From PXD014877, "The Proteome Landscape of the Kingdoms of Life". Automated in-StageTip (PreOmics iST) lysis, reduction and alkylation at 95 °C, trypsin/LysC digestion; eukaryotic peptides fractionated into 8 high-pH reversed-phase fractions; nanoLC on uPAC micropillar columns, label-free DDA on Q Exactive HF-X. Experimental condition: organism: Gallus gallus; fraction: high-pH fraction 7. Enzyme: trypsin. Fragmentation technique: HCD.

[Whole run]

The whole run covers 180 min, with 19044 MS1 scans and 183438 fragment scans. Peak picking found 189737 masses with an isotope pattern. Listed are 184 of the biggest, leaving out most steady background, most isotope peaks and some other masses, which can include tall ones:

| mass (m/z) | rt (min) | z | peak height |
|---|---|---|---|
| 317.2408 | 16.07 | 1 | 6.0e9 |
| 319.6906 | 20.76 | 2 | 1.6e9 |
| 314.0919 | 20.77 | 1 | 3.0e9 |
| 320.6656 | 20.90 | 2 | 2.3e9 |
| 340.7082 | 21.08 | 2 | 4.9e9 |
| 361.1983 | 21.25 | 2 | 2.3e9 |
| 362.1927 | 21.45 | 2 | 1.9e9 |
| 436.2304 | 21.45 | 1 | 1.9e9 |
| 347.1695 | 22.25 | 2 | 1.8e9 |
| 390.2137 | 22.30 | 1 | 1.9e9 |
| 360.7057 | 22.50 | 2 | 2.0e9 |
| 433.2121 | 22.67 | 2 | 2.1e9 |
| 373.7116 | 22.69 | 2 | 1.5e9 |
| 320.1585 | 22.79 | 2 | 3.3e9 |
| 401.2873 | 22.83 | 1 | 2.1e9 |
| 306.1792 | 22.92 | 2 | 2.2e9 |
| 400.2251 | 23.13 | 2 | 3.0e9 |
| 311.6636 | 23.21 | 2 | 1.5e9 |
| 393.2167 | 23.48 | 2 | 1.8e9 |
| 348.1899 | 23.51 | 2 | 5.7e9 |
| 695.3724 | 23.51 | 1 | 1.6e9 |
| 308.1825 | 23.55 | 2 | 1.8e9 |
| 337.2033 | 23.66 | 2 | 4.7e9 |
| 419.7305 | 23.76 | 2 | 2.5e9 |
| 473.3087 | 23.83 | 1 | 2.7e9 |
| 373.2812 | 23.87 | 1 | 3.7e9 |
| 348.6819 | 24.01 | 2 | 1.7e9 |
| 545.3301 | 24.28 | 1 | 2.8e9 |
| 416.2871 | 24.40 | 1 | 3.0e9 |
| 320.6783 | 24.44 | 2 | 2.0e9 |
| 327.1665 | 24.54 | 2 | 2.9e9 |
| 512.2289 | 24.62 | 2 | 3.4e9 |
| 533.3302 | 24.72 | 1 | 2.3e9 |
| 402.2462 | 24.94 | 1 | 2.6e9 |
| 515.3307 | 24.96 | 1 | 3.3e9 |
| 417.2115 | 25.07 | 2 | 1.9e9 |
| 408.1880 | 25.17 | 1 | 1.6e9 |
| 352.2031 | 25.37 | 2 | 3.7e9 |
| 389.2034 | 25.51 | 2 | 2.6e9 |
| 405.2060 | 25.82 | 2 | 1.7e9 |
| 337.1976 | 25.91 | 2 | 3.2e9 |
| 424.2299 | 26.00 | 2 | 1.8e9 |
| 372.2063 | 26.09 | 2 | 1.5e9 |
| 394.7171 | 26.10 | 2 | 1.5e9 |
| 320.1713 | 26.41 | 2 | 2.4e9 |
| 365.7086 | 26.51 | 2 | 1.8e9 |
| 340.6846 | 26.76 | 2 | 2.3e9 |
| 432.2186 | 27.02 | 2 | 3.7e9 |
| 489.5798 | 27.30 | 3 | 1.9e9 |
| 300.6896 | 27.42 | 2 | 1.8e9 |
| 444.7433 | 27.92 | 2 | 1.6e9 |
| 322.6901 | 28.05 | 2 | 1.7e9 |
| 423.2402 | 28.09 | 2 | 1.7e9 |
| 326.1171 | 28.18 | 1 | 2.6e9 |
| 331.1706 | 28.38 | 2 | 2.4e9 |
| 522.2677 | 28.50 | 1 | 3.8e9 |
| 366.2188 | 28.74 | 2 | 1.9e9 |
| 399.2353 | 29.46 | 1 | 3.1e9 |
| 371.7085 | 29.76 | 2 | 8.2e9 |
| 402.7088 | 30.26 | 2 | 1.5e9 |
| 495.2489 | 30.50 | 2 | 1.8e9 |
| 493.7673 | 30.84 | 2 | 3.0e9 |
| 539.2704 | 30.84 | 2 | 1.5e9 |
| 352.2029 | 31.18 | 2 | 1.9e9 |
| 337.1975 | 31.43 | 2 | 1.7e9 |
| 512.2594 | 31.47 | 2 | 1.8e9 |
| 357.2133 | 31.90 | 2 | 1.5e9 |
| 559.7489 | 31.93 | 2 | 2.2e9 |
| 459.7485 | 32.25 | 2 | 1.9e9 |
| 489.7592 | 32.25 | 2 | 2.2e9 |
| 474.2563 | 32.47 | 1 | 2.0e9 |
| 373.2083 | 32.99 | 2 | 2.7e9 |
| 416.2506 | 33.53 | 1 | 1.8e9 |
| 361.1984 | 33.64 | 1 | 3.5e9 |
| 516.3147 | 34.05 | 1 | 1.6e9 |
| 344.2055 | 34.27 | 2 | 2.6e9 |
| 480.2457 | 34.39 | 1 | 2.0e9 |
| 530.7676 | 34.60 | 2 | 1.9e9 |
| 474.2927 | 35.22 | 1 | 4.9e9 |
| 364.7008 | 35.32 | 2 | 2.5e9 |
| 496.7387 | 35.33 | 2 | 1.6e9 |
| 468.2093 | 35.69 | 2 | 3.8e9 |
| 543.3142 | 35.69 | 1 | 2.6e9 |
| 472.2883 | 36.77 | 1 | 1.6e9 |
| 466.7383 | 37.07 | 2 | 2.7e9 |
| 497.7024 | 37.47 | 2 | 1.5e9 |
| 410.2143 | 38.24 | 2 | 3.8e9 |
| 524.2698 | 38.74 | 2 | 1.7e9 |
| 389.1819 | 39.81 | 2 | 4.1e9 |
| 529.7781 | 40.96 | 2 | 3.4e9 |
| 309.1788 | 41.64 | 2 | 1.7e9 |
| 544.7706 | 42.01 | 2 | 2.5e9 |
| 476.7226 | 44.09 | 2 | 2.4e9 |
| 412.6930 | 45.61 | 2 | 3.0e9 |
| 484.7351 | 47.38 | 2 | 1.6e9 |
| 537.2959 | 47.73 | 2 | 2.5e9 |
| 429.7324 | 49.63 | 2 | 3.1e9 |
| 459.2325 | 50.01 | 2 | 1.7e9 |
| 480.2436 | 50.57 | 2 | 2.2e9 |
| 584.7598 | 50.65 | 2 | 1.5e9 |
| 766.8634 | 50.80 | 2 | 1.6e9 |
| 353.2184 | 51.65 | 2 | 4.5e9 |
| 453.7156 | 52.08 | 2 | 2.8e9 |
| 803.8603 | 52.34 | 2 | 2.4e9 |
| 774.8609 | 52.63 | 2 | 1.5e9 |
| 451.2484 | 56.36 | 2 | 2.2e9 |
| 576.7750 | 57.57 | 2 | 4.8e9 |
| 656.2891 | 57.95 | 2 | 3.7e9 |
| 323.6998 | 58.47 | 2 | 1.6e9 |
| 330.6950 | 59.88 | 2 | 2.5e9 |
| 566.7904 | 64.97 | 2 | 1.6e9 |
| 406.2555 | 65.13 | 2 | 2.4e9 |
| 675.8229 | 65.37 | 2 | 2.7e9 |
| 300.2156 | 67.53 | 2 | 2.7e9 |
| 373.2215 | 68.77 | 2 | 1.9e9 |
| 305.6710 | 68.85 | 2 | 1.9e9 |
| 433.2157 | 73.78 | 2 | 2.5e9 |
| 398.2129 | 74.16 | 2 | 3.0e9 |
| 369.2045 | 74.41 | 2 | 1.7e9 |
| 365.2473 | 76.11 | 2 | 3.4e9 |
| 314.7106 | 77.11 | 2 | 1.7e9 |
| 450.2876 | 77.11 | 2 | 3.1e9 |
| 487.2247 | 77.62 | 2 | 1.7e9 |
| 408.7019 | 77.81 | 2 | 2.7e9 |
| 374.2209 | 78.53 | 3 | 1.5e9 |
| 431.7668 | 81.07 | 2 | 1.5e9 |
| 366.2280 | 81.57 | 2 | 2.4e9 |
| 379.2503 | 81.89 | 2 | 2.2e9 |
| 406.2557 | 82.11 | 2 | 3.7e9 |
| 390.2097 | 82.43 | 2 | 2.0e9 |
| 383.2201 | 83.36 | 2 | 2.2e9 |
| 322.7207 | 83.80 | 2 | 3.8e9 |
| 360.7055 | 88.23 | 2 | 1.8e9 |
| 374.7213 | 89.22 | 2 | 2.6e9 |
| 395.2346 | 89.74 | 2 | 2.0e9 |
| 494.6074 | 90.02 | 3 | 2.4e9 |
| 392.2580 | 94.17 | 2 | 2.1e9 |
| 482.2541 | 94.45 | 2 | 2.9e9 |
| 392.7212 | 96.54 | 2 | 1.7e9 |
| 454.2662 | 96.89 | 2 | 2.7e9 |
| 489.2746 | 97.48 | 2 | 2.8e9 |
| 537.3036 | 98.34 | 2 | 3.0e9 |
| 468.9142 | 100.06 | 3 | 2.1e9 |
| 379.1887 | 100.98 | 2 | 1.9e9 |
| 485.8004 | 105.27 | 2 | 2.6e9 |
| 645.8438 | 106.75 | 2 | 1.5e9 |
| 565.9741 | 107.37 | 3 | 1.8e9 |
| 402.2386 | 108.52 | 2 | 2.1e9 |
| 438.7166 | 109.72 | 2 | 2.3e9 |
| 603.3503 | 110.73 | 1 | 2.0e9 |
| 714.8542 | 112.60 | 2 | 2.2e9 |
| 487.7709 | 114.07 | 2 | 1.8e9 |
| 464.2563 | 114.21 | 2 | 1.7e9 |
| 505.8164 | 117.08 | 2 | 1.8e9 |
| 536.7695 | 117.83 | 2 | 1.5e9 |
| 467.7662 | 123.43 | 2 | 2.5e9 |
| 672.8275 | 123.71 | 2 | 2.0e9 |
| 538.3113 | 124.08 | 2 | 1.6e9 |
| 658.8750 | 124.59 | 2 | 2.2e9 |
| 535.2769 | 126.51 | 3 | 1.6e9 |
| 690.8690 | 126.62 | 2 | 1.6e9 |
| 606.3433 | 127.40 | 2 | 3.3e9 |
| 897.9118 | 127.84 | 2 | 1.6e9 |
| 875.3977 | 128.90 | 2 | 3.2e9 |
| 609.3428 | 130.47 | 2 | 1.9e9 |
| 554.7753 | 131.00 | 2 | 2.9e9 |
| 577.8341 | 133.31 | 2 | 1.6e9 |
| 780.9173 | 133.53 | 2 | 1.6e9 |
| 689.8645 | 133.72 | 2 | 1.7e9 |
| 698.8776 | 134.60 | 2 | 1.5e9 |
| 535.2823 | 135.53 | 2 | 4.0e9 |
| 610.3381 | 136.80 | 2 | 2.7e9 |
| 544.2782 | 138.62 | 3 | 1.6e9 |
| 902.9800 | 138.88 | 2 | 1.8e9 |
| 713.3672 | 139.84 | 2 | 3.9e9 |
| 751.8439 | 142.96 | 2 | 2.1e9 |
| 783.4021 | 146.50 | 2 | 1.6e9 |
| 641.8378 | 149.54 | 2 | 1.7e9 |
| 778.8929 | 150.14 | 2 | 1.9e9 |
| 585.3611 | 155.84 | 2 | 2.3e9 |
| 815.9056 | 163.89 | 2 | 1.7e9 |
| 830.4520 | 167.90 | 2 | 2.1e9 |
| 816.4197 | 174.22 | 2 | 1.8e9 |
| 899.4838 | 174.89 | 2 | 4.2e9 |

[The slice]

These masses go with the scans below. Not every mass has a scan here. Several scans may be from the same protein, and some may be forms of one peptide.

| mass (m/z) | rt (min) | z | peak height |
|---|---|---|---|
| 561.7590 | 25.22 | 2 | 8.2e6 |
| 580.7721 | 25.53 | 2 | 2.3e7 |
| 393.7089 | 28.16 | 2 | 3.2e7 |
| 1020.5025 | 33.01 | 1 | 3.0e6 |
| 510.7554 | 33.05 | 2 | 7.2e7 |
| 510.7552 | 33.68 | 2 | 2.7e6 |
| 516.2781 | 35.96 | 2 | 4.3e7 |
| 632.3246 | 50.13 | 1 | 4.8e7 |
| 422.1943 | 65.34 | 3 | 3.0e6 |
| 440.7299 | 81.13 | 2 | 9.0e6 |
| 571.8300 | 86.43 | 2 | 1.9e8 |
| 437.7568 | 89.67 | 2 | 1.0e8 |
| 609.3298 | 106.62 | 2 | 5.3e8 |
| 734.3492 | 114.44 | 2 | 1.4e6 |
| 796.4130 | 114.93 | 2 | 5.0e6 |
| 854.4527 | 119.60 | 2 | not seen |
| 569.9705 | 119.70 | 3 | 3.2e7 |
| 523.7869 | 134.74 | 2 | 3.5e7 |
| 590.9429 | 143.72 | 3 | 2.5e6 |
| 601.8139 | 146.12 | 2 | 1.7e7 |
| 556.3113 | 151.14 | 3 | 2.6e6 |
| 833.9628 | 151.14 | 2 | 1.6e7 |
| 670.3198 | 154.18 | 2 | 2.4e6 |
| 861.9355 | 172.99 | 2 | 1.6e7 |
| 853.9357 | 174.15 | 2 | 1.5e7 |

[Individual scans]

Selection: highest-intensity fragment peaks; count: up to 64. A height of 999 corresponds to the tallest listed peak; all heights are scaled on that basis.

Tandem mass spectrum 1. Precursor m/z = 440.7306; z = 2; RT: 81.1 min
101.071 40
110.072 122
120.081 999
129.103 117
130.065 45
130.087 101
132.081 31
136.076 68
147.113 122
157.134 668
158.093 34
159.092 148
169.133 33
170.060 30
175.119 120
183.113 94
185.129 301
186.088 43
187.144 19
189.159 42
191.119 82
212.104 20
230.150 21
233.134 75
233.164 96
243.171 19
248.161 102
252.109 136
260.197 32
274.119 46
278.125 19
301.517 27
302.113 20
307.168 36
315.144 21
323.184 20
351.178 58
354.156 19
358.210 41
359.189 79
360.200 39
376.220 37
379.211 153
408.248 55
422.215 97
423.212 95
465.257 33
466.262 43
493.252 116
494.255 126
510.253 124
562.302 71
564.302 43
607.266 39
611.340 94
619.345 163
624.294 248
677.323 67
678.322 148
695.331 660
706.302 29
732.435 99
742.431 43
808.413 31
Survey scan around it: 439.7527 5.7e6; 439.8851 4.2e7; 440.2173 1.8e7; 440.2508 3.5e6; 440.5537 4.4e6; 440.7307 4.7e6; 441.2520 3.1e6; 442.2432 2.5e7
Suggested sequence: ALANMGFR isolated at M+1
Posterior probability: 0.99
Protein: Sorcin (SRI, A0A8V0XPG3)
Assigned peaks: 120.081 is imm(F), 157.134 is a2, 158.093 is y1-NH3, 175.119 is y1, 185.129 is b2, 186.088 is internal AN, 379.211 is y3, 510.253 is y4, 607.266 is y5-NH3, 624.294 is y5, 695.331 is y6, 808.413 is y7

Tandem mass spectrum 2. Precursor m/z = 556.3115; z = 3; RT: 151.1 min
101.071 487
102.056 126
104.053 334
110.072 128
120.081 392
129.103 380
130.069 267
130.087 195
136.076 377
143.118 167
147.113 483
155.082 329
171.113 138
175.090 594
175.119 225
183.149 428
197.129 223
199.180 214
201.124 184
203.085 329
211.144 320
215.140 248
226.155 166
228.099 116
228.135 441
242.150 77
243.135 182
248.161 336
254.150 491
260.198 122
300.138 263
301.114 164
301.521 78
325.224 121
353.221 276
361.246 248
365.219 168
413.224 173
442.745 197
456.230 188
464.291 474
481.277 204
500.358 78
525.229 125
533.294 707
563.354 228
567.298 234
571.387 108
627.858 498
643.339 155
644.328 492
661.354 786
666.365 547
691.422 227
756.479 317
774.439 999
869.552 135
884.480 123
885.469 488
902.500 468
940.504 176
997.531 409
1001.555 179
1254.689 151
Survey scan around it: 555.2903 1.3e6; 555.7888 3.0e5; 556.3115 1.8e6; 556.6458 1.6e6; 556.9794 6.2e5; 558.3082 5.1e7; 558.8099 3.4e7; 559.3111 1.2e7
Suggested sequence: MAPLPGVVQIQGDITK
Posterior probability: 0.99
Protein: tRNA (cytidine(32)/guanosine(34)-2'-O)-methyltransferase (FTSJ1, A0A8V0X797)
Assigned peaks: 101.071 is imm(Q), 104.053 is imm(M), 129.103 is y1-H2O, 130.087 is y1-NH3, 147.113 is y1, 155.082 is internal PG, 175.090 is a2, 183.149 is internal PL-CO, 197.129 is internal IT-H2O, 203.085 is b2, 211.144 is internal PL, 215.140 is internal IT, 228.135 is internal VQ, 242.150 is internal QI, 248.161 is y2, 254.150 is internal PGV, 300.138 is b3, 301.114 is internal QGD, 353.221 is internal PGVV, 361.246 is y3, 365.219 is internal PLPG, 413.224 is b4, 442.745 is y8-H2O(2+), 464.291 is internal PLPGV, 481.277 is internal PGVVQ, 533.294 is y5, 563.354 is internal PLPGVV, 567.298 is b6, 627.858 is y12(2+), 643.339 is y6-H2O, 644.328 is y6-NH3, 661.354 is y6, 666.365 is b7, 774.439 is y7, 884.480 is y8-H2O, 885.469 is y8-NH3, 902.500 is y8, 1001.555 is y9

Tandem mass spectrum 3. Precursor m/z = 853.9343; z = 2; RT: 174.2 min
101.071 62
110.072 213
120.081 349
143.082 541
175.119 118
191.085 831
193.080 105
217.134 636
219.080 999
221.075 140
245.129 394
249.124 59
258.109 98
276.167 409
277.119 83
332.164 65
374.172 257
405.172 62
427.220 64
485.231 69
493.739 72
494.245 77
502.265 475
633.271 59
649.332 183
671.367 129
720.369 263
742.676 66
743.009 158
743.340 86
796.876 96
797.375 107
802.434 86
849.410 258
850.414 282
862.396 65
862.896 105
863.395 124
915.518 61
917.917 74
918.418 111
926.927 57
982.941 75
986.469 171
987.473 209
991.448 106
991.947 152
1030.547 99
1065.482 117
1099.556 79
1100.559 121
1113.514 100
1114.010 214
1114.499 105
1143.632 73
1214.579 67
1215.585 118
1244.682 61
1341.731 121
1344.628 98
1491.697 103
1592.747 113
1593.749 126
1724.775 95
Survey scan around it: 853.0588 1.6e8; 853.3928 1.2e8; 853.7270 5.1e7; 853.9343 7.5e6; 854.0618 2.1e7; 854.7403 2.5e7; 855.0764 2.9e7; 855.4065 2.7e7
Suggested sequence: SMFPTLDIDIEGQLK
Posterior probability: 0.99
Protein: Adenylosuccinate synthetase isozyme 1 (ADSS1, A0A8V0Z059)
Assigned peaks: 101.071 is imm(Q), 120.081 is imm(F), 191.085 is a2, 219.080 is b2, 427.220 is internal PTLD, 671.367 is y12(2+), 802.434 is y7, 915.518 is y8, 1030.547 is y9, 1143.632 is y10, 1244.682 is y11, 1341.731 is y12
Further peaks fit a co-eluting peptide: SMIPFEQMTFEDLHEAFPETR/3 at m/z 852.39, with 175.119 is y1, 276.167 is y2, 332.164 is b3, 502.265 is y4, 649.332 is y5, 720.369 is y6, 849.410 is y7, 986.469 is y8, 1065.482 is b9, 1099.556 is y9, 1214.579 is y10

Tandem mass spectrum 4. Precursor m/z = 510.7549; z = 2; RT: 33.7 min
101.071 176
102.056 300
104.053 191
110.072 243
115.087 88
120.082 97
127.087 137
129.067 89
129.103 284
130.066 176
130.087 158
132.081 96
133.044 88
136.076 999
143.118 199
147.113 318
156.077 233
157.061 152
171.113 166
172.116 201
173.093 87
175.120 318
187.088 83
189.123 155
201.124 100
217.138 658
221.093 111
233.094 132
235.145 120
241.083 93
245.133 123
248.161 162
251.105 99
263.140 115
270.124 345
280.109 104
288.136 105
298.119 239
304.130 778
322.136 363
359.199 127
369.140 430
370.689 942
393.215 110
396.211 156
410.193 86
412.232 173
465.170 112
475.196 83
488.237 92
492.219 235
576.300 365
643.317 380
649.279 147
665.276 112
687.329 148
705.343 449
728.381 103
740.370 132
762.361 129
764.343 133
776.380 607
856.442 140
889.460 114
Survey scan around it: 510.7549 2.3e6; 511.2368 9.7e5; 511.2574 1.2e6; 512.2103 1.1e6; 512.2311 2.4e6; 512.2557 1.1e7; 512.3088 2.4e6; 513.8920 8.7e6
Suggested sequence: MIAEEQTAK
Posterior probability: 0.95
Protein: PRKR-interacting protein 1 homolog (PRKRIP1, Q5ZKU0)
Assigned peaks: 101.071 is imm(Q), 102.056 is imm(E), 104.053 is imm(M), 129.103 is y1-H2O, 130.087 is y1-NH3, 147.113 is y1, 201.124 is y2-NH3, 217.138 is a2, 245.133 is b2, 576.300 is y5, 687.329 is y6-H2O, 705.343 is y6, 776.380 is y7, 889.460 is y8

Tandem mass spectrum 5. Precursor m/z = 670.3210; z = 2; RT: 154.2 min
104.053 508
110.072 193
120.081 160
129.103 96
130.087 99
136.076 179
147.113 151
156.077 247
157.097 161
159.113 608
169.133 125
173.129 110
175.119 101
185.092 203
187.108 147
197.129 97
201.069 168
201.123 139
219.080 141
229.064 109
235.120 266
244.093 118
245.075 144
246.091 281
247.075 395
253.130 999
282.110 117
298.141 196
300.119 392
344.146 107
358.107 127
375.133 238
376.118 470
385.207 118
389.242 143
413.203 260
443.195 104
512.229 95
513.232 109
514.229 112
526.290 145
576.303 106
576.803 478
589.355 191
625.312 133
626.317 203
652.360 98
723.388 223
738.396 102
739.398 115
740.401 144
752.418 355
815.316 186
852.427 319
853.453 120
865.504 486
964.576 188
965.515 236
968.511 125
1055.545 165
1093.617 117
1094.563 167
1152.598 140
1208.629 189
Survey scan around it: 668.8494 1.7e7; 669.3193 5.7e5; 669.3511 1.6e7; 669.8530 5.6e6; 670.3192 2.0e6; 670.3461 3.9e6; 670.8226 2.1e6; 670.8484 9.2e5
Suggested sequence: MNELEAFNMLK
Posterior probability: 0.99
Protein: Probable methyltransferase-like protein 25 (METTL25, Q8N6Q8, Homo sapiens)
Assigned peaks: 104.053 is imm(M), 120.081 is imm(F), 129.103 is y1-H2O, 130.087 is y1-NH3, 147.113 is y1, 229.064 is b2-NH3, 246.091 is b2, 358.107 is b3-NH3, 375.133 is b3, 723.388 is y6, 852.427 is y7, 965.515 is y8, 1094.563 is y9

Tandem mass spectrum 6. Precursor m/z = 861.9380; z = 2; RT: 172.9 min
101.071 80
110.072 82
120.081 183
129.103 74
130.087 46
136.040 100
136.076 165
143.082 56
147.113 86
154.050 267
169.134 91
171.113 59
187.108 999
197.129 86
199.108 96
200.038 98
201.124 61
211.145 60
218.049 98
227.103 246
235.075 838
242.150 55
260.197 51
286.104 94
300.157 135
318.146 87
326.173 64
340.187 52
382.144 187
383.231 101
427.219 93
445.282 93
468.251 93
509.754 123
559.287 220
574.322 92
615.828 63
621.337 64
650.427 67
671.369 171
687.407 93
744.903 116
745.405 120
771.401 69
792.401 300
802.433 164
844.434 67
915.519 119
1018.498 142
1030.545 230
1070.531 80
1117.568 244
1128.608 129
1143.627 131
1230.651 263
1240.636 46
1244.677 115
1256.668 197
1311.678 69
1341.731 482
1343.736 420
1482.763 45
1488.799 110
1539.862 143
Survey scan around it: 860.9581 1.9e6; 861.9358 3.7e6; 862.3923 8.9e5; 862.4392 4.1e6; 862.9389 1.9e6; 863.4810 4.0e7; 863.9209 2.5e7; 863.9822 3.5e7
Against scan 3, the neutral mass is about 16.01 Da heavier. The peaks in common include scan 3's y7, y8, y9, y10, y11, y12 and y12(2+).
Suggested sequence: SM(ox)FPTLDIDIEGQLK
Posterior probability: 0.99
Protein: Adenylosuccinate synthetase isozyme 1 (ADSS1, A0A8V0Z059)
Assigned peaks: 101.071 is imm(Q), 120.081 is imm(F), 129.103 is y1-H2O, 130.087 is y1-NH3, 147.113 is y1, 235.075 is b2, 260.197 is y2, 300.157 is internal IEG, 318.146 is b3-CH4SO, 382.144 is b3, 427.219 is internal PTLD, 445.282 is y4, 574.322 is y5, 671.369 is y12(2+), 687.407 is y6, 744.903 is y13(2+), 745.405 is y13(2+)+i, 802.433 is y7, 915.519 is y8, 1030.545 is y9, 1143.627 is y10, 1244.677 is y11, 1341.731 is y12, 1488.799 is y13

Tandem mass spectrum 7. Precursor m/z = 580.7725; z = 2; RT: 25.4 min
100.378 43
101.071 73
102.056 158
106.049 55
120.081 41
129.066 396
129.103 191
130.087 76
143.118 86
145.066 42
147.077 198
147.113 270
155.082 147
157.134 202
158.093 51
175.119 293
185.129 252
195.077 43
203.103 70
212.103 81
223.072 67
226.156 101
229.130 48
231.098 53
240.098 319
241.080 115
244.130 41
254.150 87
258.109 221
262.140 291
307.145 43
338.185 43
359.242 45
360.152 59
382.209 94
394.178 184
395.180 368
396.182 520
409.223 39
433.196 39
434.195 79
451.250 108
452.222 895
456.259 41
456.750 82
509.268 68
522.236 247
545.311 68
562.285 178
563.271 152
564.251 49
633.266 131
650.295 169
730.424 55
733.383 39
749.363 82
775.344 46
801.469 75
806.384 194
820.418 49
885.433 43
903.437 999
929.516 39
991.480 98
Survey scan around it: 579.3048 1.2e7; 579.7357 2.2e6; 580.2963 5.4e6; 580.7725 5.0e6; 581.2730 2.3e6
Suggested sequence: EQPGVQGASC(cam)K
Posterior probability: 0.99
Protein: tRNA (cytidine(32)/guanosine(34)-2'-O)-methyltransferase (FTSJ1, A0A8V0X797)
Assigned peaks: 101.071 is imm(Q), 102.056 is a1, 129.066 is internal GA, 129.103 is y1-H2O, 130.087 is y1-NH3, 147.113 is y1, 155.082 is internal PG, 240.098 is b2-H2O, 241.080 is b2-NH3, 254.150 is internal PGV, 258.109 is b2, 307.145 is y2, 382.209 is internal QPGV, 394.178 is y3, 395.180 is y8-NH3(2+), 452.222 is y9(2+), 522.236 is y5, 633.266 is y6-NH3, 650.295 is y6, 749.363 is y7, 806.384 is y8, 885.433 is y9-H2O, 903.437 is y9

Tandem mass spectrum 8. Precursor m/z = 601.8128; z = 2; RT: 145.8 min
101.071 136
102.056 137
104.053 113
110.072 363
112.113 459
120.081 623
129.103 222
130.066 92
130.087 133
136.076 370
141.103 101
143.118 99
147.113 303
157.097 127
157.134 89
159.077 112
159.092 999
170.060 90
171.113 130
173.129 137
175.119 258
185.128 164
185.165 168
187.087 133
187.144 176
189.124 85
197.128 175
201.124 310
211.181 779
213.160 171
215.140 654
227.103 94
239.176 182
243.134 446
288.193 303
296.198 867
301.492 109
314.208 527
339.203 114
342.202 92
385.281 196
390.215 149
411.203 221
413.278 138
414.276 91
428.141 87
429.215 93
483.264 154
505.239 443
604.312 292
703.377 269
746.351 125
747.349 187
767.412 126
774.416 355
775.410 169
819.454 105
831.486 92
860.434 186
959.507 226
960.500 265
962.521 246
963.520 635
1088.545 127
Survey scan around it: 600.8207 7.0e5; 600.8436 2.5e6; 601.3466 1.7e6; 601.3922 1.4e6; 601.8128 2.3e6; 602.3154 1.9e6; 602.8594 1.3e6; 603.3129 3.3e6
Suggested sequence: ELWAVVN(deam)GWK
Posterior probability: 0.99
Protein: Sorcin (SRI, A0A8V0XPG3)
Assigned peaks: 102.056 is a1, 129.103 is y1-H2O, 130.087 is y1-NH3, 147.113 is y1, 159.092 is imm(W), 215.140 is a2, 243.134 is b2, 390.215 is y3, 411.203 is b3-H2O, 429.215 is b3, 505.239 is y4, 604.312 is y5, 703.377 is y6, 774.416 is y7, 960.500 is y8

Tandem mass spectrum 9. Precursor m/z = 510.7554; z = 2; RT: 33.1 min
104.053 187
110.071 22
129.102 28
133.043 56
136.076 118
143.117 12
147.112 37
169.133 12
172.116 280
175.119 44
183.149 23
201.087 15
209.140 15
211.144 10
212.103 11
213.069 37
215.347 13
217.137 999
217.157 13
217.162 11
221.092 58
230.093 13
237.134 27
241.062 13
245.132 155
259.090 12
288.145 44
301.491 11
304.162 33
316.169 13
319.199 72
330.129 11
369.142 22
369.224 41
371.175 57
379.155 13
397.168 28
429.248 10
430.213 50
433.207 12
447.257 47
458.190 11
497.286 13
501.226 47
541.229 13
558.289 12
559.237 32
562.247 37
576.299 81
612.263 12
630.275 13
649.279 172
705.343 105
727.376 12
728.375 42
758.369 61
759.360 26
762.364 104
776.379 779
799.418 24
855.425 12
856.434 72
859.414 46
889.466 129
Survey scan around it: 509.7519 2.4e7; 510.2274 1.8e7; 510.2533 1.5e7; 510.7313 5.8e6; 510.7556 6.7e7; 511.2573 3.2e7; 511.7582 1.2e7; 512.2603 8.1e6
Same precursor as scan 4. Shared peaks include scan 4's b2, y1, y5, y6, y7 and y8.
Suggested sequence: MIAEEQTAK
Posterior probability: 0.99
Protein: PRKR-interacting protein 1 homolog (PRKRIP1, Q5ZKU0)
Assigned peaks: 104.053 is imm(M), 129.102 is y1-H2O, 147.112 is y1, 201.087 is internal AE, 217.137 is a2, 245.132 is b2, 316.169 is b3, 319.199 is y3, 330.129 is internal AEE, 429.248 is y4-H2O, 447.257 is y4, 458.190 is internal AEEQ, 558.289 is y5-H2O, 576.299 is y5, 705.343 is y6, 758.369 is y7-H2O, 759.360 is y7-NH3, 776.379 is y7, 889.466 is y8

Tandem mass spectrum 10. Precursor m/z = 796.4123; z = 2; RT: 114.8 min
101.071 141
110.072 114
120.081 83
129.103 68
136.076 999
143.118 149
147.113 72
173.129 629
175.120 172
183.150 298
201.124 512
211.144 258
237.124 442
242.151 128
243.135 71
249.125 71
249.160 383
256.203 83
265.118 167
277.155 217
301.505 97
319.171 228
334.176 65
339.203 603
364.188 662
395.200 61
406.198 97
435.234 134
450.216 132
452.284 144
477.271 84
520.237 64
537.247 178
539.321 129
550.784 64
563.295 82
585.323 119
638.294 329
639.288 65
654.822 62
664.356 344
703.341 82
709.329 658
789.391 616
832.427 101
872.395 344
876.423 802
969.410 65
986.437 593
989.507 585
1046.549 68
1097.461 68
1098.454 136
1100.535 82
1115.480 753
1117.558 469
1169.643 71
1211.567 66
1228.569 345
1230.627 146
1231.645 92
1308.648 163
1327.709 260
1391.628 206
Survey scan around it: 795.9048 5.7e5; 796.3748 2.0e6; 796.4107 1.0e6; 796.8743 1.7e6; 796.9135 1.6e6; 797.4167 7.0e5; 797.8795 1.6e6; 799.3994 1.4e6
Suggested sequence: TYPLQLSPEQPYR
Posterior probability: 0.99
Protein: tRNA (cytidine(32)/guanosine(34)-2'-O)-methyltransferase (FTSJ1, A0A8V0X797)
Assigned peaks: 101.071 is imm(Q), 136.076 is imm(Y), 175.120 is y1, 237.124 is a2, 265.118 is b2, 334.176 is a3, 339.203 is internal PLQ, 395.200 is y6(2+), 435.234 is y3, 539.321 is internal PLQLS, 563.295 is y4, 664.356 is y11(2+), 789.391 is y6, 876.423 is y7, 989.507 is y8, 1100.535 is y9-NH3, 1117.558 is y9, 1327.709 is y11

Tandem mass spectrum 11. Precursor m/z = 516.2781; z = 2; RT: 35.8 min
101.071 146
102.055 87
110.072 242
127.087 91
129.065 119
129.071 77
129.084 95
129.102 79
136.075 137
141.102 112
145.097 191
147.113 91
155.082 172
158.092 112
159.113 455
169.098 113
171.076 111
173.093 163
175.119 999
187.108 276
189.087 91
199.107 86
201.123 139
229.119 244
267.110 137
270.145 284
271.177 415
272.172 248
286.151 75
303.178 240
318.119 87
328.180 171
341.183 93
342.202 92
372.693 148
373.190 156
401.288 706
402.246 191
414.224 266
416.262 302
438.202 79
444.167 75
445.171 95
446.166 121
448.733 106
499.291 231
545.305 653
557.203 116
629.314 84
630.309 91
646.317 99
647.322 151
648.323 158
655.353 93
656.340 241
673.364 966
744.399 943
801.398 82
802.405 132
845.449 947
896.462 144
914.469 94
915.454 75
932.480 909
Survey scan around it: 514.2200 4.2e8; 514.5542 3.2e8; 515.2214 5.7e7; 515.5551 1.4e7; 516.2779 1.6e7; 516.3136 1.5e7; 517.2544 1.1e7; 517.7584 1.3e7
Suggested sequence: VSTAQEIQR
Posterior probability: 0.99
Protein: tRNA (cytidine(32)/guanosine(34)-2'-O)-methyltransferase (FTSJ1, A0A8V0X797)
Assigned peaks: 101.071 is imm(Q), 102.055 is imm(E), 145.097 is internal TA-CO, 155.082 is internal TA-H2O, 158.092 is y1-NH3, 159.113 is a2, 169.098 is b2-H2O, 171.076 is internal ST-H2O, 173.093 is internal TA, 175.119 is y1, 187.108 is b2, 189.087 is internal ST, 270.145 is b3-H2O, 286.151 is y2-NH3, 303.178 is y2, 328.180 is y5-H2O(2+), 341.183 is b4-H2O, 414.224 is y7-H2O(2+), 416.262 is y3, 545.305 is y4, 655.353 is y5-H2O, 656.340 is y5-NH3, 673.364 is y5, 744.399 is y6, 845.449 is y7, 914.469 is y8-H2O, 915.454 is y8-NH3, 932.480 is y8

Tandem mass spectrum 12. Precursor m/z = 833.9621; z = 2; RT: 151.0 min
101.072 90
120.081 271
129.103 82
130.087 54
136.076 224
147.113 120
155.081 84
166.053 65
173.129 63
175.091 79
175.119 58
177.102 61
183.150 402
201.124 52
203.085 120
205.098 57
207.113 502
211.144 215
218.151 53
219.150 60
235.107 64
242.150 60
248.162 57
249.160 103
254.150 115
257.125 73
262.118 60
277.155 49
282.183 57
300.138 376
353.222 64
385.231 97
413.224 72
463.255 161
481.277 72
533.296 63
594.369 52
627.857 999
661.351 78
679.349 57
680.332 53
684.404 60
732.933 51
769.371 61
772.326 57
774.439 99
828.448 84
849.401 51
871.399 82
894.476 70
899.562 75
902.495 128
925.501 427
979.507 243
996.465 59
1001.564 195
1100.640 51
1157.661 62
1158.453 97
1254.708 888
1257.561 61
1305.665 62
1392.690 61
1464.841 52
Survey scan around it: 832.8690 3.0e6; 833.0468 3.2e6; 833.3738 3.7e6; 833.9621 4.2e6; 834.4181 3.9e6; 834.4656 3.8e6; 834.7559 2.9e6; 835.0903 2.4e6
The same neutral mass as scan 2, in a different charge state and at about the same time. Shared peaks include that scan's y1, y2, y5, y6, y7, y8, y9 and y12(2+).
Suggested sequence: MAPLPGVVQIQGDITK
Posterior probability: 0.99
Protein: tRNA (cytidine(32)/guanosine(34)-2'-O)-methyltransferase (FTSJ1, A0A8V0X797)
Assigned peaks: 101.072 is imm(Q), 129.103 is y1-H2O, 130.087 is y1-NH3, 147.113 is y1, 155.081 is internal PG, 175.091 is a2, 183.150 is internal PL-CO, 203.085 is b2, 211.144 is internal PL, 242.150 is internal QI, 248.162 is y2, 254.150 is internal PGV, 282.183 is internal APL, 300.138 is b3, 353.222 is internal PGVV, 413.224 is b4, 481.277 is internal PGVVQ, 533.296 is y5, 627.857 is y12(2+), 661.351 is y6, 684.404 is y13(2+), 732.933 is y14(2+), 774.439 is y7, 902.495 is y8, 1001.564 is y9, 1100.640 is y10, 1157.661 is y11, 1254.708 is y12, 1464.841 is y14

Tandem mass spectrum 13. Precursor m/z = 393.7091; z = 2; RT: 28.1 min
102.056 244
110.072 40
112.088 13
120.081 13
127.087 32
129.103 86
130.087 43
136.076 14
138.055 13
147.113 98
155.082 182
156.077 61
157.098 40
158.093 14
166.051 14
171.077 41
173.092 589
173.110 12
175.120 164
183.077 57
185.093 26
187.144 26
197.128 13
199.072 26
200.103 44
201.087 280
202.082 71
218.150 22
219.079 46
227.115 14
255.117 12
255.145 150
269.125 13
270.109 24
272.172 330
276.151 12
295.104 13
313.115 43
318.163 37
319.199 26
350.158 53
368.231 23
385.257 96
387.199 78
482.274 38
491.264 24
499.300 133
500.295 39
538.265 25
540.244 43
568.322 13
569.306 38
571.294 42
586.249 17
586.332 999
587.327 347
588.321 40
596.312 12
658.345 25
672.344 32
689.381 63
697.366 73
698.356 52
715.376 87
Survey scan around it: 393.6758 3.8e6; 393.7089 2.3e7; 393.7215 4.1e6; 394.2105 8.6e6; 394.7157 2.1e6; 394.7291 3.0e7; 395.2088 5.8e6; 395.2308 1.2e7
Suggested sequence: AESNLPR
Posterior probability: 0.95
Protein: Transcription factor SOX-11 (SOX11, P35716, Homo sapiens)
Assigned peaks: 102.056 is imm(E), 112.088 is imm(R-NH3), 158.093 is y1-NH3, 173.092 is a2, 175.120 is y1, 183.077 is b2-H2O, 201.087 is b2, 202.082 is internal SN, 255.145 is y2-NH3, 270.109 is b3-H2O, 272.172 is y2, 368.231 is y3-NH3, 385.257 is y3, 482.274 is y4-NH3, 499.300 is y4, 568.322 is y5-H2O, 569.306 is y5-NH3, 586.332 is y5, 697.366 is y6-H2O, 715.376 is y6

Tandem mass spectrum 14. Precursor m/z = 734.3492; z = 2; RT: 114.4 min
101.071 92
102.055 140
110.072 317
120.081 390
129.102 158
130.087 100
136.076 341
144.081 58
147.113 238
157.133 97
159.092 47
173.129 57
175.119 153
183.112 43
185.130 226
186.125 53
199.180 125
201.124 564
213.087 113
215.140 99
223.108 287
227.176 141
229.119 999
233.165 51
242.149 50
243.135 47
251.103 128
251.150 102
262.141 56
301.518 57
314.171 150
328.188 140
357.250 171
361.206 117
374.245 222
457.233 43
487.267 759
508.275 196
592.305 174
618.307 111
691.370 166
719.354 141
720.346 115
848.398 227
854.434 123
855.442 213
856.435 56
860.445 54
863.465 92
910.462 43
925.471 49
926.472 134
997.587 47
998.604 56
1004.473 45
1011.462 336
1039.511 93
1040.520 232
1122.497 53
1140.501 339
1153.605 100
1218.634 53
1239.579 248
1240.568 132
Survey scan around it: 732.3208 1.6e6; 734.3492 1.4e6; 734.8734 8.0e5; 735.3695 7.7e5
Suggested sequence: VEVEYETMPGWK
Posterior probability: 0.90
Protein: Adenylosuccinate synthetase isozyme 1 (ADSS1, A0A8V0Z059)
Assigned peaks: 102.055 is imm(E), 129.102 is y1-H2O, 130.087 is y1-NH3, 136.076 is imm(Y), 147.113 is y1, 159.092 is imm(W), 201.124 is a2, 229.119 is b2, 328.188 is b3, 457.233 is b4, 487.267 is y4, 618.307 is y5, 719.354 is y6, 848.398 is y7, 1011.462 is y8, 1122.497 is y9-H2O, 1140.501 is y9, 1239.579 is y10

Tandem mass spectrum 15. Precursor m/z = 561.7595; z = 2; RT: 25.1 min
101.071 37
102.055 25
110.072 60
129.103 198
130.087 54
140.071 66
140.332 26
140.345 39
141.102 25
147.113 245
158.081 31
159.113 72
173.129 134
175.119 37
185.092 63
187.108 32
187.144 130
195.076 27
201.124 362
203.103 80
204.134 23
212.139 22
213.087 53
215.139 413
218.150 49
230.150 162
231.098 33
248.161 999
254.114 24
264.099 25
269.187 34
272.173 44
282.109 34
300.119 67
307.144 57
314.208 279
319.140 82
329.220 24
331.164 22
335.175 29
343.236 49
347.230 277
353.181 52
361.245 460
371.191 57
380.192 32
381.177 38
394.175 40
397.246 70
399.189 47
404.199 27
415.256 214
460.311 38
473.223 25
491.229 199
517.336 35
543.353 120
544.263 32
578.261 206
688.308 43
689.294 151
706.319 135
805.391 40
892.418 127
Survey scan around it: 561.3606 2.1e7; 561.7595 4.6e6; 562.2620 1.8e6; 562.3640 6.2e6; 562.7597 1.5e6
Suggested sequence: ETSVQSPSC(cam)K
Posterior probability: 0.99
Protein: tRNA (cytidine(32)/guanosine(34)-2'-O)-methyltransferase (FTSJ1, A0A8V0X797)
Assigned peaks: 101.071 is imm(Q), 102.055 is a1, 129.103 is y1-H2O, 130.087 is y1-NH3, 147.113 is y1, 203.103 is a2, 213.087 is b2-H2O, 231.098 is b2, 300.119 is b3-H2O, 307.144 is y2, 394.175 is y3, 399.189 is b4-H2O, 473.223 is y4-H2O, 491.229 is y4, 578.261 is y5, 688.308 is y6-H2O, 689.294 is y6-NH3, 706.319 is y6, 805.391 is y7, 892.418 is y8

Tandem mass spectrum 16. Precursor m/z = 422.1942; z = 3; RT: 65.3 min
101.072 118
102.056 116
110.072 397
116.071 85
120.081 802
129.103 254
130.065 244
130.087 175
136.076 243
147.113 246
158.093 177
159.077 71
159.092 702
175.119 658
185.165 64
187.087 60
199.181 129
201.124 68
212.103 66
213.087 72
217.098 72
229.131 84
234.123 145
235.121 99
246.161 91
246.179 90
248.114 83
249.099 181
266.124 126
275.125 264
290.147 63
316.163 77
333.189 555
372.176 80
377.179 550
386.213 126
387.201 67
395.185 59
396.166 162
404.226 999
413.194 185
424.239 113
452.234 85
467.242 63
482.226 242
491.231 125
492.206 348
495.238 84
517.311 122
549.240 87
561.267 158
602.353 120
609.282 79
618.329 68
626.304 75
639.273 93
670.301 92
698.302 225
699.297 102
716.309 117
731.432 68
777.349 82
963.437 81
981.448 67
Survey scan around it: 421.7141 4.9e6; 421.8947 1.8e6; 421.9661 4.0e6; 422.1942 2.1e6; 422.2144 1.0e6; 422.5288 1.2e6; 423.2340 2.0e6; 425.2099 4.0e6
Suggested sequence: QHFVNFDSDR
Posterior probability: 0.98
Protein: Sorcin (SRI, A0A8V0XPG3)
Assigned peaks: 101.072 is a1, 110.072 is imm(H), 120.081 is imm(F), 158.093 is y1-NH3, 175.119 is y1, 248.114 is b2-H2O, 249.099 is b2-NH3, 266.124 is b2, 290.147 is y2, 377.179 is y3, 395.185 is b3-H2O, 396.166 is b3-NH3, 413.194 is b3, 491.231 is y8-H2O(2+), 492.206 is y4, 495.238 is b4-NH3, 609.282 is b5-NH3, 626.304 is b5, 639.273 is y5, 981.448 is y8-H2O

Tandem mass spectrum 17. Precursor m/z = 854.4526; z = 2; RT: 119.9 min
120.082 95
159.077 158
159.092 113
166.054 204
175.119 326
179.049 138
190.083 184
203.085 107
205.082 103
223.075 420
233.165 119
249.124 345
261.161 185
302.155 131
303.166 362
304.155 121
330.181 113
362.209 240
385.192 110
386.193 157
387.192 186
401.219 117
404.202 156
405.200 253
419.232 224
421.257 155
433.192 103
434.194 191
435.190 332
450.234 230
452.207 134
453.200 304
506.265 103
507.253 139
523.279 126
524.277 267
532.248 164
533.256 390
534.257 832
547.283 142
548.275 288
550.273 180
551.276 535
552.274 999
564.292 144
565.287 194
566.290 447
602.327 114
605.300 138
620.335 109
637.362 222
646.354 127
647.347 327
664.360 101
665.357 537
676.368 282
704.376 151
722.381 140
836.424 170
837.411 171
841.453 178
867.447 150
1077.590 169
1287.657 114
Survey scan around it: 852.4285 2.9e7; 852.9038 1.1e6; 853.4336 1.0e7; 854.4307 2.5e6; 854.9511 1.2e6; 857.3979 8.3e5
Suggested sequence: LNEWAPRPPPEFVR
Posterior probability: 0.90
Protein: PRKR-interacting protein 1 homolog (PRKRIP1, Q5ZKU0)
Assigned peaks: 120.082 is imm(F), 159.092 is imm(W), 175.119 is y1, 421.257 is y3, 647.347 is y5, 676.368 is y11(2+), 841.453 is y7, 867.447 is b7, 1077.590 is y9-NH3, 1287.657 is b11

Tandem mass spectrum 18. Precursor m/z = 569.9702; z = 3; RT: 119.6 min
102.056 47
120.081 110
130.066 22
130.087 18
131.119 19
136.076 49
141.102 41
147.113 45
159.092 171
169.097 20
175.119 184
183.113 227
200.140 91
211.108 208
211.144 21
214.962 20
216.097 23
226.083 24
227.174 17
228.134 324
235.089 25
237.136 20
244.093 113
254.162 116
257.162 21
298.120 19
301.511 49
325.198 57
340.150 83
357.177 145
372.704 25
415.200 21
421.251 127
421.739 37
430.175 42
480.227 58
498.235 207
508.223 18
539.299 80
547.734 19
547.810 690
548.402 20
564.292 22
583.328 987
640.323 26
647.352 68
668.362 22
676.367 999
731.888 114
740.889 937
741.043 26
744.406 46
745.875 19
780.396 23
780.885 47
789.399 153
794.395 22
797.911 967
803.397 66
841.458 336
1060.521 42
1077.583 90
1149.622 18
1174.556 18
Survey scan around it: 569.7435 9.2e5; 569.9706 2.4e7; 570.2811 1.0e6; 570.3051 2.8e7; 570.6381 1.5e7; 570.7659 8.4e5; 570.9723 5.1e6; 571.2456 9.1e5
The same neutral mass as scan 17, at another charge and at about the same time. Shared peaks include that scan's y1, y5, y7 and y11(2+).
Suggested sequence: LNEWAPRPPPEFVR
Posterior probability: 0.99
Protein: PRKR-interacting protein 1 homolog (PRKRIP1, Q5ZKU0)
Assigned peaks: 102.056 is imm(E), 120.081 is imm(F), 141.102 is internal AP-CO, 159.092 is imm(W), 169.097 is internal AP, 175.119 is y1, 200.140 is a2, 211.108 is b2-NH3, 216.097 is internal NE-CO, 226.083 is internal NE-H2O, 228.134 is b2, 244.093 is internal NE, 254.162 is internal PR, 257.162 is y2-NH3, 325.198 is internal APR, 340.150 is b3-NH3, 357.177 is b3, 372.704 is y6(2+), 430.175 is internal NEW, 539.299 is y9-NH3(2+), 547.810 is y9(2+), 564.292 is precursor-NH3(3+), 583.328 is y10(2+), 647.352 is y5, 676.367 is y11(2+), 731.888 is y12-H2O(2+), 740.889 is y12(2+), 744.406 is y6, 789.399 is y13-NH3(2+), 797.911 is y13(2+), 841.458 is y7, 1077.583 is y9-NH3

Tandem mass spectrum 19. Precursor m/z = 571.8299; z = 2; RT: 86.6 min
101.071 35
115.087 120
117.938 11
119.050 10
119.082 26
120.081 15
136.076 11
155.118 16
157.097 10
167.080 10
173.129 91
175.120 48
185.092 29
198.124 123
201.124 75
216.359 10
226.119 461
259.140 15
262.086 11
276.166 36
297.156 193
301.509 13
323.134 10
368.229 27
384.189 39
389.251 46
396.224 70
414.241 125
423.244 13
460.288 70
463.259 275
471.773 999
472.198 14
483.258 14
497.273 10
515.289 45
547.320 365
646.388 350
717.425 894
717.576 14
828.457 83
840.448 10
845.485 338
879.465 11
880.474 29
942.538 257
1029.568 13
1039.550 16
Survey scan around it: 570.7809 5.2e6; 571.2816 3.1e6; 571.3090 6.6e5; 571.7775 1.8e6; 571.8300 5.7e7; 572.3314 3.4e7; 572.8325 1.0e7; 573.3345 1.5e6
Suggested sequence: LSPQAVSAITR
Posterior probability: 0.99
Protein: Sorcin (SRI, A0A8V0XPG3)
Assigned peaks: 101.071 is imm(Q), 157.097 is internal SP-CO, 167.080 is internal SP-H2O, 173.129 is a2, 175.120 is y1, 185.092 is internal SP, 198.124 is internal PQ-CO, 201.124 is b2, 226.119 is internal PQ, 259.140 is y2-NH3, 276.166 is y2, 297.156 is internal PQA, 384.189 is internal SPQA, 389.251 is y3, 396.224 is internal PQAV, 414.241 is y8-H2O(2+), 423.244 is y8(2+), 460.288 is y4, 463.259 is y9-NH3(2+), 471.773 is y9(2+), 483.258 is internal PQAVS, 497.273 is b5, 515.289 is y10(2+), 547.320 is y5, 646.388 is y6, 717.425 is y7, 828.457 is y8-NH3, 845.485 is y8, 942.538 is y9, 1029.568 is y10

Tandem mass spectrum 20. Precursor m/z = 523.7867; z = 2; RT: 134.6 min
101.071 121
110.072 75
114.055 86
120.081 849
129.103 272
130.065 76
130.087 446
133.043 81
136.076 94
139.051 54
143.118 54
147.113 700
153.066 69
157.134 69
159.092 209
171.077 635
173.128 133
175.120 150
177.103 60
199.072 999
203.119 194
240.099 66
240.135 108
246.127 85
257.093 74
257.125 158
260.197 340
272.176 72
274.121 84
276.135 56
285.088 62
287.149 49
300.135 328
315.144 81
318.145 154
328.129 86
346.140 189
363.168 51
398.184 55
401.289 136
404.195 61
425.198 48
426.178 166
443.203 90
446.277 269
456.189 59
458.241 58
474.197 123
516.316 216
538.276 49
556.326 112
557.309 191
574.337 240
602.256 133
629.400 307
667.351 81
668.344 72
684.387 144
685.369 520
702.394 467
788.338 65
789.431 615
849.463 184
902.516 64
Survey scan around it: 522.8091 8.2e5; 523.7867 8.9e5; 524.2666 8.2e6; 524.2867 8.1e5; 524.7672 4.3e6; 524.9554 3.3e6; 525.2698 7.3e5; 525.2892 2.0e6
Suggested sequence: GSIC(cam)LDILR
Posterior probability: 0.90
Protein: Ubiquitin-conjugating enzyme E2 2 (let-70, P35129, Caenorhabditis elegans) (or a close relative)
Assigned peaks: 133.043 is imm(C(cam)), 175.120 is y1, 240.135 is b3-H2O, 401.289 is y3, 516.316 is y4, 629.400 is y5, 789.431 is y6, 902.516 is y7

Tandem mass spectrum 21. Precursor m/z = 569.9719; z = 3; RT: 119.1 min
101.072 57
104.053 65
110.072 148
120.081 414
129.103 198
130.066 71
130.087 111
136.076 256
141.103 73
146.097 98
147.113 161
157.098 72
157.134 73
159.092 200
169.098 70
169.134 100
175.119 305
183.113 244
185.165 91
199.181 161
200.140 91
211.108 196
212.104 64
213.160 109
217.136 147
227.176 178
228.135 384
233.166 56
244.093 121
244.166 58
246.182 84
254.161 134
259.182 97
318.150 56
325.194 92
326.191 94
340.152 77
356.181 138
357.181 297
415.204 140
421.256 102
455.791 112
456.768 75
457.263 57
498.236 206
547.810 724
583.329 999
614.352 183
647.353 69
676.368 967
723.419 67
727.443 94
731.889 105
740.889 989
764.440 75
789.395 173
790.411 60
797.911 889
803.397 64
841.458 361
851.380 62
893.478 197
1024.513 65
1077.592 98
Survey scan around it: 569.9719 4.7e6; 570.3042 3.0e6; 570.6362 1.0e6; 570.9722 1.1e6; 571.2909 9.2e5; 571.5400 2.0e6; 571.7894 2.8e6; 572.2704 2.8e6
Same neutral mass as scan 17, at another charge. The peaks in common include scan 17's y1, y3, y5, y7 and y11(2+).
Suggested sequence: LNEWAPRPPPEFVR
Posterior probability: 0.99
Protein: PRKR-interacting protein 1 homolog (PRKRIP1, Q5ZKU0)
Assigned peaks: 120.081 is imm(F), 141.103 is internal AP-CO, 159.092 is imm(W), 169.098 is internal AP, 175.119 is y1, 200.140 is a2, 211.108 is b2-NH3, 228.135 is b2, 244.093 is internal NE, 254.161 is internal PR, 340.152 is b3-NH3, 357.181 is b3, 421.256 is y3, 547.810 is y9(2+), 583.329 is y10(2+), 647.353 is y5, 676.368 is y11(2+), 731.889 is y12-H2O(2+), 740.889 is y12(2+), 789.395 is y13-NH3(2+), 797.911 is y13(2+), 841.458 is y7, 1077.592 is y9-NH3

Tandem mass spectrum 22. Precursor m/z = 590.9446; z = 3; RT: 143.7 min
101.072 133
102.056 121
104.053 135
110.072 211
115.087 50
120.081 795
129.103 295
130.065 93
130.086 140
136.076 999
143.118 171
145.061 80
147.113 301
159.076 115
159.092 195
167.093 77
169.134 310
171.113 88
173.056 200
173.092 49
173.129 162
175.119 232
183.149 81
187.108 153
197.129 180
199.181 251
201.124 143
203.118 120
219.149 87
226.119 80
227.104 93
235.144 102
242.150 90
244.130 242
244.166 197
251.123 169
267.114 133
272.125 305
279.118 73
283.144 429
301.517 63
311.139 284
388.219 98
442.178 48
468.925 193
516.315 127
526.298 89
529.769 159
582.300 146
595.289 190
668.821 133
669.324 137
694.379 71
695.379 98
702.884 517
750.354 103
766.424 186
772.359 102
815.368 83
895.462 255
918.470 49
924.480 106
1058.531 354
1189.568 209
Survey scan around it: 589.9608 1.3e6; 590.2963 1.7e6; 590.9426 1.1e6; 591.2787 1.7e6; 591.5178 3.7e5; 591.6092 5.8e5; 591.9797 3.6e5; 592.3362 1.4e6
Suggested sequence: DGVYFMYEALH(cam)GSPK
Posterior probability: 0.75
Protein: Adenylosuccinate synthetase isozyme 1 (ADSS1, A0A8V0Z059), if the peptide is right
Assigned peaks: 102.056 is imm(E), 104.053 is imm(M), 110.072 is imm(H), 120.081 is imm(F), 129.103 is y1-H2O, 130.086 is y1-NH3, 136.076 is imm(Y), 145.061 is a2, 147.113 is y1, 173.056 is b2, 244.130 is a3, 244.166 is y2, 251.123 is internal FM-CO, 272.125 is b3, 279.118 is internal FM, 283.144 is y5-NH3(2+), 311.139 is internal YF, 388.219 is y4, 442.178 is internal YFM, 529.769 is y9(2+), 582.300 is y5, 595.289 is y10(2+), 668.821 is y11(2+), 669.324 is y11(2+)+i, 695.379 is y6, 750.354 is y12(2+), 766.424 is y7, 895.462 is y8, 1058.531 is y9, 1189.568 is y10

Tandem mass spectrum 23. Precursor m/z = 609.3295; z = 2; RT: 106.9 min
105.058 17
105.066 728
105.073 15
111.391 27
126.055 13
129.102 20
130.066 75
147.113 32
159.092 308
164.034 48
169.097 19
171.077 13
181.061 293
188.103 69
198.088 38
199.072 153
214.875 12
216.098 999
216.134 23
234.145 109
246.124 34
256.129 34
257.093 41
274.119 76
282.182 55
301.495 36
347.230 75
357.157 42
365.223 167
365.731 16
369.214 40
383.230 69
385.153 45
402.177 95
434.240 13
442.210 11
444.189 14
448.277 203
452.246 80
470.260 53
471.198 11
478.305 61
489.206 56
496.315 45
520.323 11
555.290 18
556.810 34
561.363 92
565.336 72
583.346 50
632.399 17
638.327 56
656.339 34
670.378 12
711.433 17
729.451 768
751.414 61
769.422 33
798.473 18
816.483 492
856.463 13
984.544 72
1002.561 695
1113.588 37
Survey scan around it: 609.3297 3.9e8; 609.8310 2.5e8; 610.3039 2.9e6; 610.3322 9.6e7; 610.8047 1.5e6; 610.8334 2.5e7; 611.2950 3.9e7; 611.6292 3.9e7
Suggested sequence: SQWSPALTISK
Posterior probability: 0.99
Protein: Ubiquitin-conjugating enzyme E2 2 (let-70, P35129, Caenorhabditis elegans) (or a close relative)
Assigned peaks: 129.102 is y1-H2O, 147.113 is y1, 159.092 is imm(W), 169.097 is internal PA, 188.103 is a2, 198.088 is b2-H2O, 199.072 is b2-NH3, 216.098 is b2, 216.134 is y2-H2O, 234.145 is y2, 246.124 is internal WS-CO, 256.129 is internal SPA, 274.119 is internal WS, 282.182 is internal PAL, 347.230 is y3, 369.214 is internal SPAL, 383.230 is internal PALT, 385.153 is b3-NH3, 402.177 is b3, 442.210 is internal WSPA, 448.277 is y4, 471.198 is b4-H2O, 489.206 is b4, 496.315 is internal PALTI, 556.810 is y10-H2O(2+), 561.363 is y5, 583.346 is internal PALTIS, 632.399 is y6, 729.451 is y7, 798.473 is y8-H2O, 816.483 is y8, 984.544 is y9-H2O, 1002.561 is y9, 1113.588 is y10-NH3

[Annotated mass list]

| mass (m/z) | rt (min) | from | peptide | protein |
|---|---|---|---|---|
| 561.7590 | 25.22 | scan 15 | ETSVQSPSC(cam)K | FTSJ1 |
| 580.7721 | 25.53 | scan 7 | EQPGVQGASC(cam)K | FTSJ1 |
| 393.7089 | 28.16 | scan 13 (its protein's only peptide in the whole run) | AESNLPR | SOX11 (rests on one peptide) |
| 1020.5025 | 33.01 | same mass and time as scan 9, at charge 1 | MIAEEQTAK | PRKRIP1 |
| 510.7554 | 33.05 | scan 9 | MIAEEQTAK | PRKRIP1 |
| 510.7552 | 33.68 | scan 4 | MIAEEQTAK | PRKRIP1 |
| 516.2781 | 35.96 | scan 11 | VSTAQEIQR | FTSJ1 |
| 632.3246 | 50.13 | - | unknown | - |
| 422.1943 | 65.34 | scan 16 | QHFVNFDSDR | SRI |
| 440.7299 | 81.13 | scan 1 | ALANMGFR isolated at M+1 | SRI |
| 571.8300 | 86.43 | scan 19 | LSPQAVSAITR | SRI |
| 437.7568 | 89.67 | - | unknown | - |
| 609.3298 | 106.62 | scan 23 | SQWSPALTISK | let-70 (or a close relative) |
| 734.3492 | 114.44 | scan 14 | VEVEYETMPGWK | ADSS1 |
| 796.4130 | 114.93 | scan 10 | TYPLQLSPEQPYR | FTSJ1 |
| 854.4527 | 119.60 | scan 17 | LNEWAPRPPPEFVR | PRKRIP1 |
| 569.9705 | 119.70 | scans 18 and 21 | LNEWAPRPPPEFVR | PRKRIP1 |
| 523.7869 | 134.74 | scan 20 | GSIC(cam)LDILR | let-70 (or a close relative) |
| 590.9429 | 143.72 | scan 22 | DGVYFMYEALH(cam)GSPK (uncertain) | ADSS1, if the peptide is right |
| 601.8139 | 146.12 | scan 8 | ELWAVVN(deam)GWK | SRI |
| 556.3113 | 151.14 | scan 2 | MAPLPGVVQIQGDITK | FTSJ1 |
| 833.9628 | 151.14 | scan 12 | MAPLPGVVQIQGDITK | FTSJ1 |
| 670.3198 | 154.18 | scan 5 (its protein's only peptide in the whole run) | MNELEAFNMLK | METTL25 (rests on one peptide) |
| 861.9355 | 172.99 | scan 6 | SM(ox)FPTLDIDIEGQLK | ADSS1 |
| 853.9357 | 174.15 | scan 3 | SMFPTLDIDIEGQLK | ADSS1 |

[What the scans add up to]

- Scans 1, 8, 16 and 19: 4 peptides of Sorcin (SRI, A0A8V0XPG3). These scans cover residues 207-226 and 238-256 of its 308 residues.
- Scans 2, 7, 10, 11, 12 and 15: 5 peptides of tRNA (cytidine(32)/guanosine(34)-2'-O)-methyltransferase (FTSJ1, A0A8V0X797). These scans cover residues 105-129, 275-287, 417-427 and 503-512 of its 548 residues.
- Scans 3, 6 and 14: 2 peptides of Adenylosuccinate synthetase isozyme 1 (ADSS1, A0A8V0Z059). These scans cover residues 202-216 and 396-407 of its 454 residues. Scan 22 may belong here too.
- Scans 4, 9, 17, 18 and 21: 2 peptides of PRKR-interacting protein 1 homolog (PRKRIP1, Q5ZKU0). These scans cover residues 50-63 and 116-124 of its 189 residues.
- Scans 20 and 23: 2 peptides of Ubiquitin-conjugating enzyme E2 2 (let-70, P35129, Caenorhabditis elegans). These scans cover residues 82-101 of its 147 residues. Each could also come from a close relative.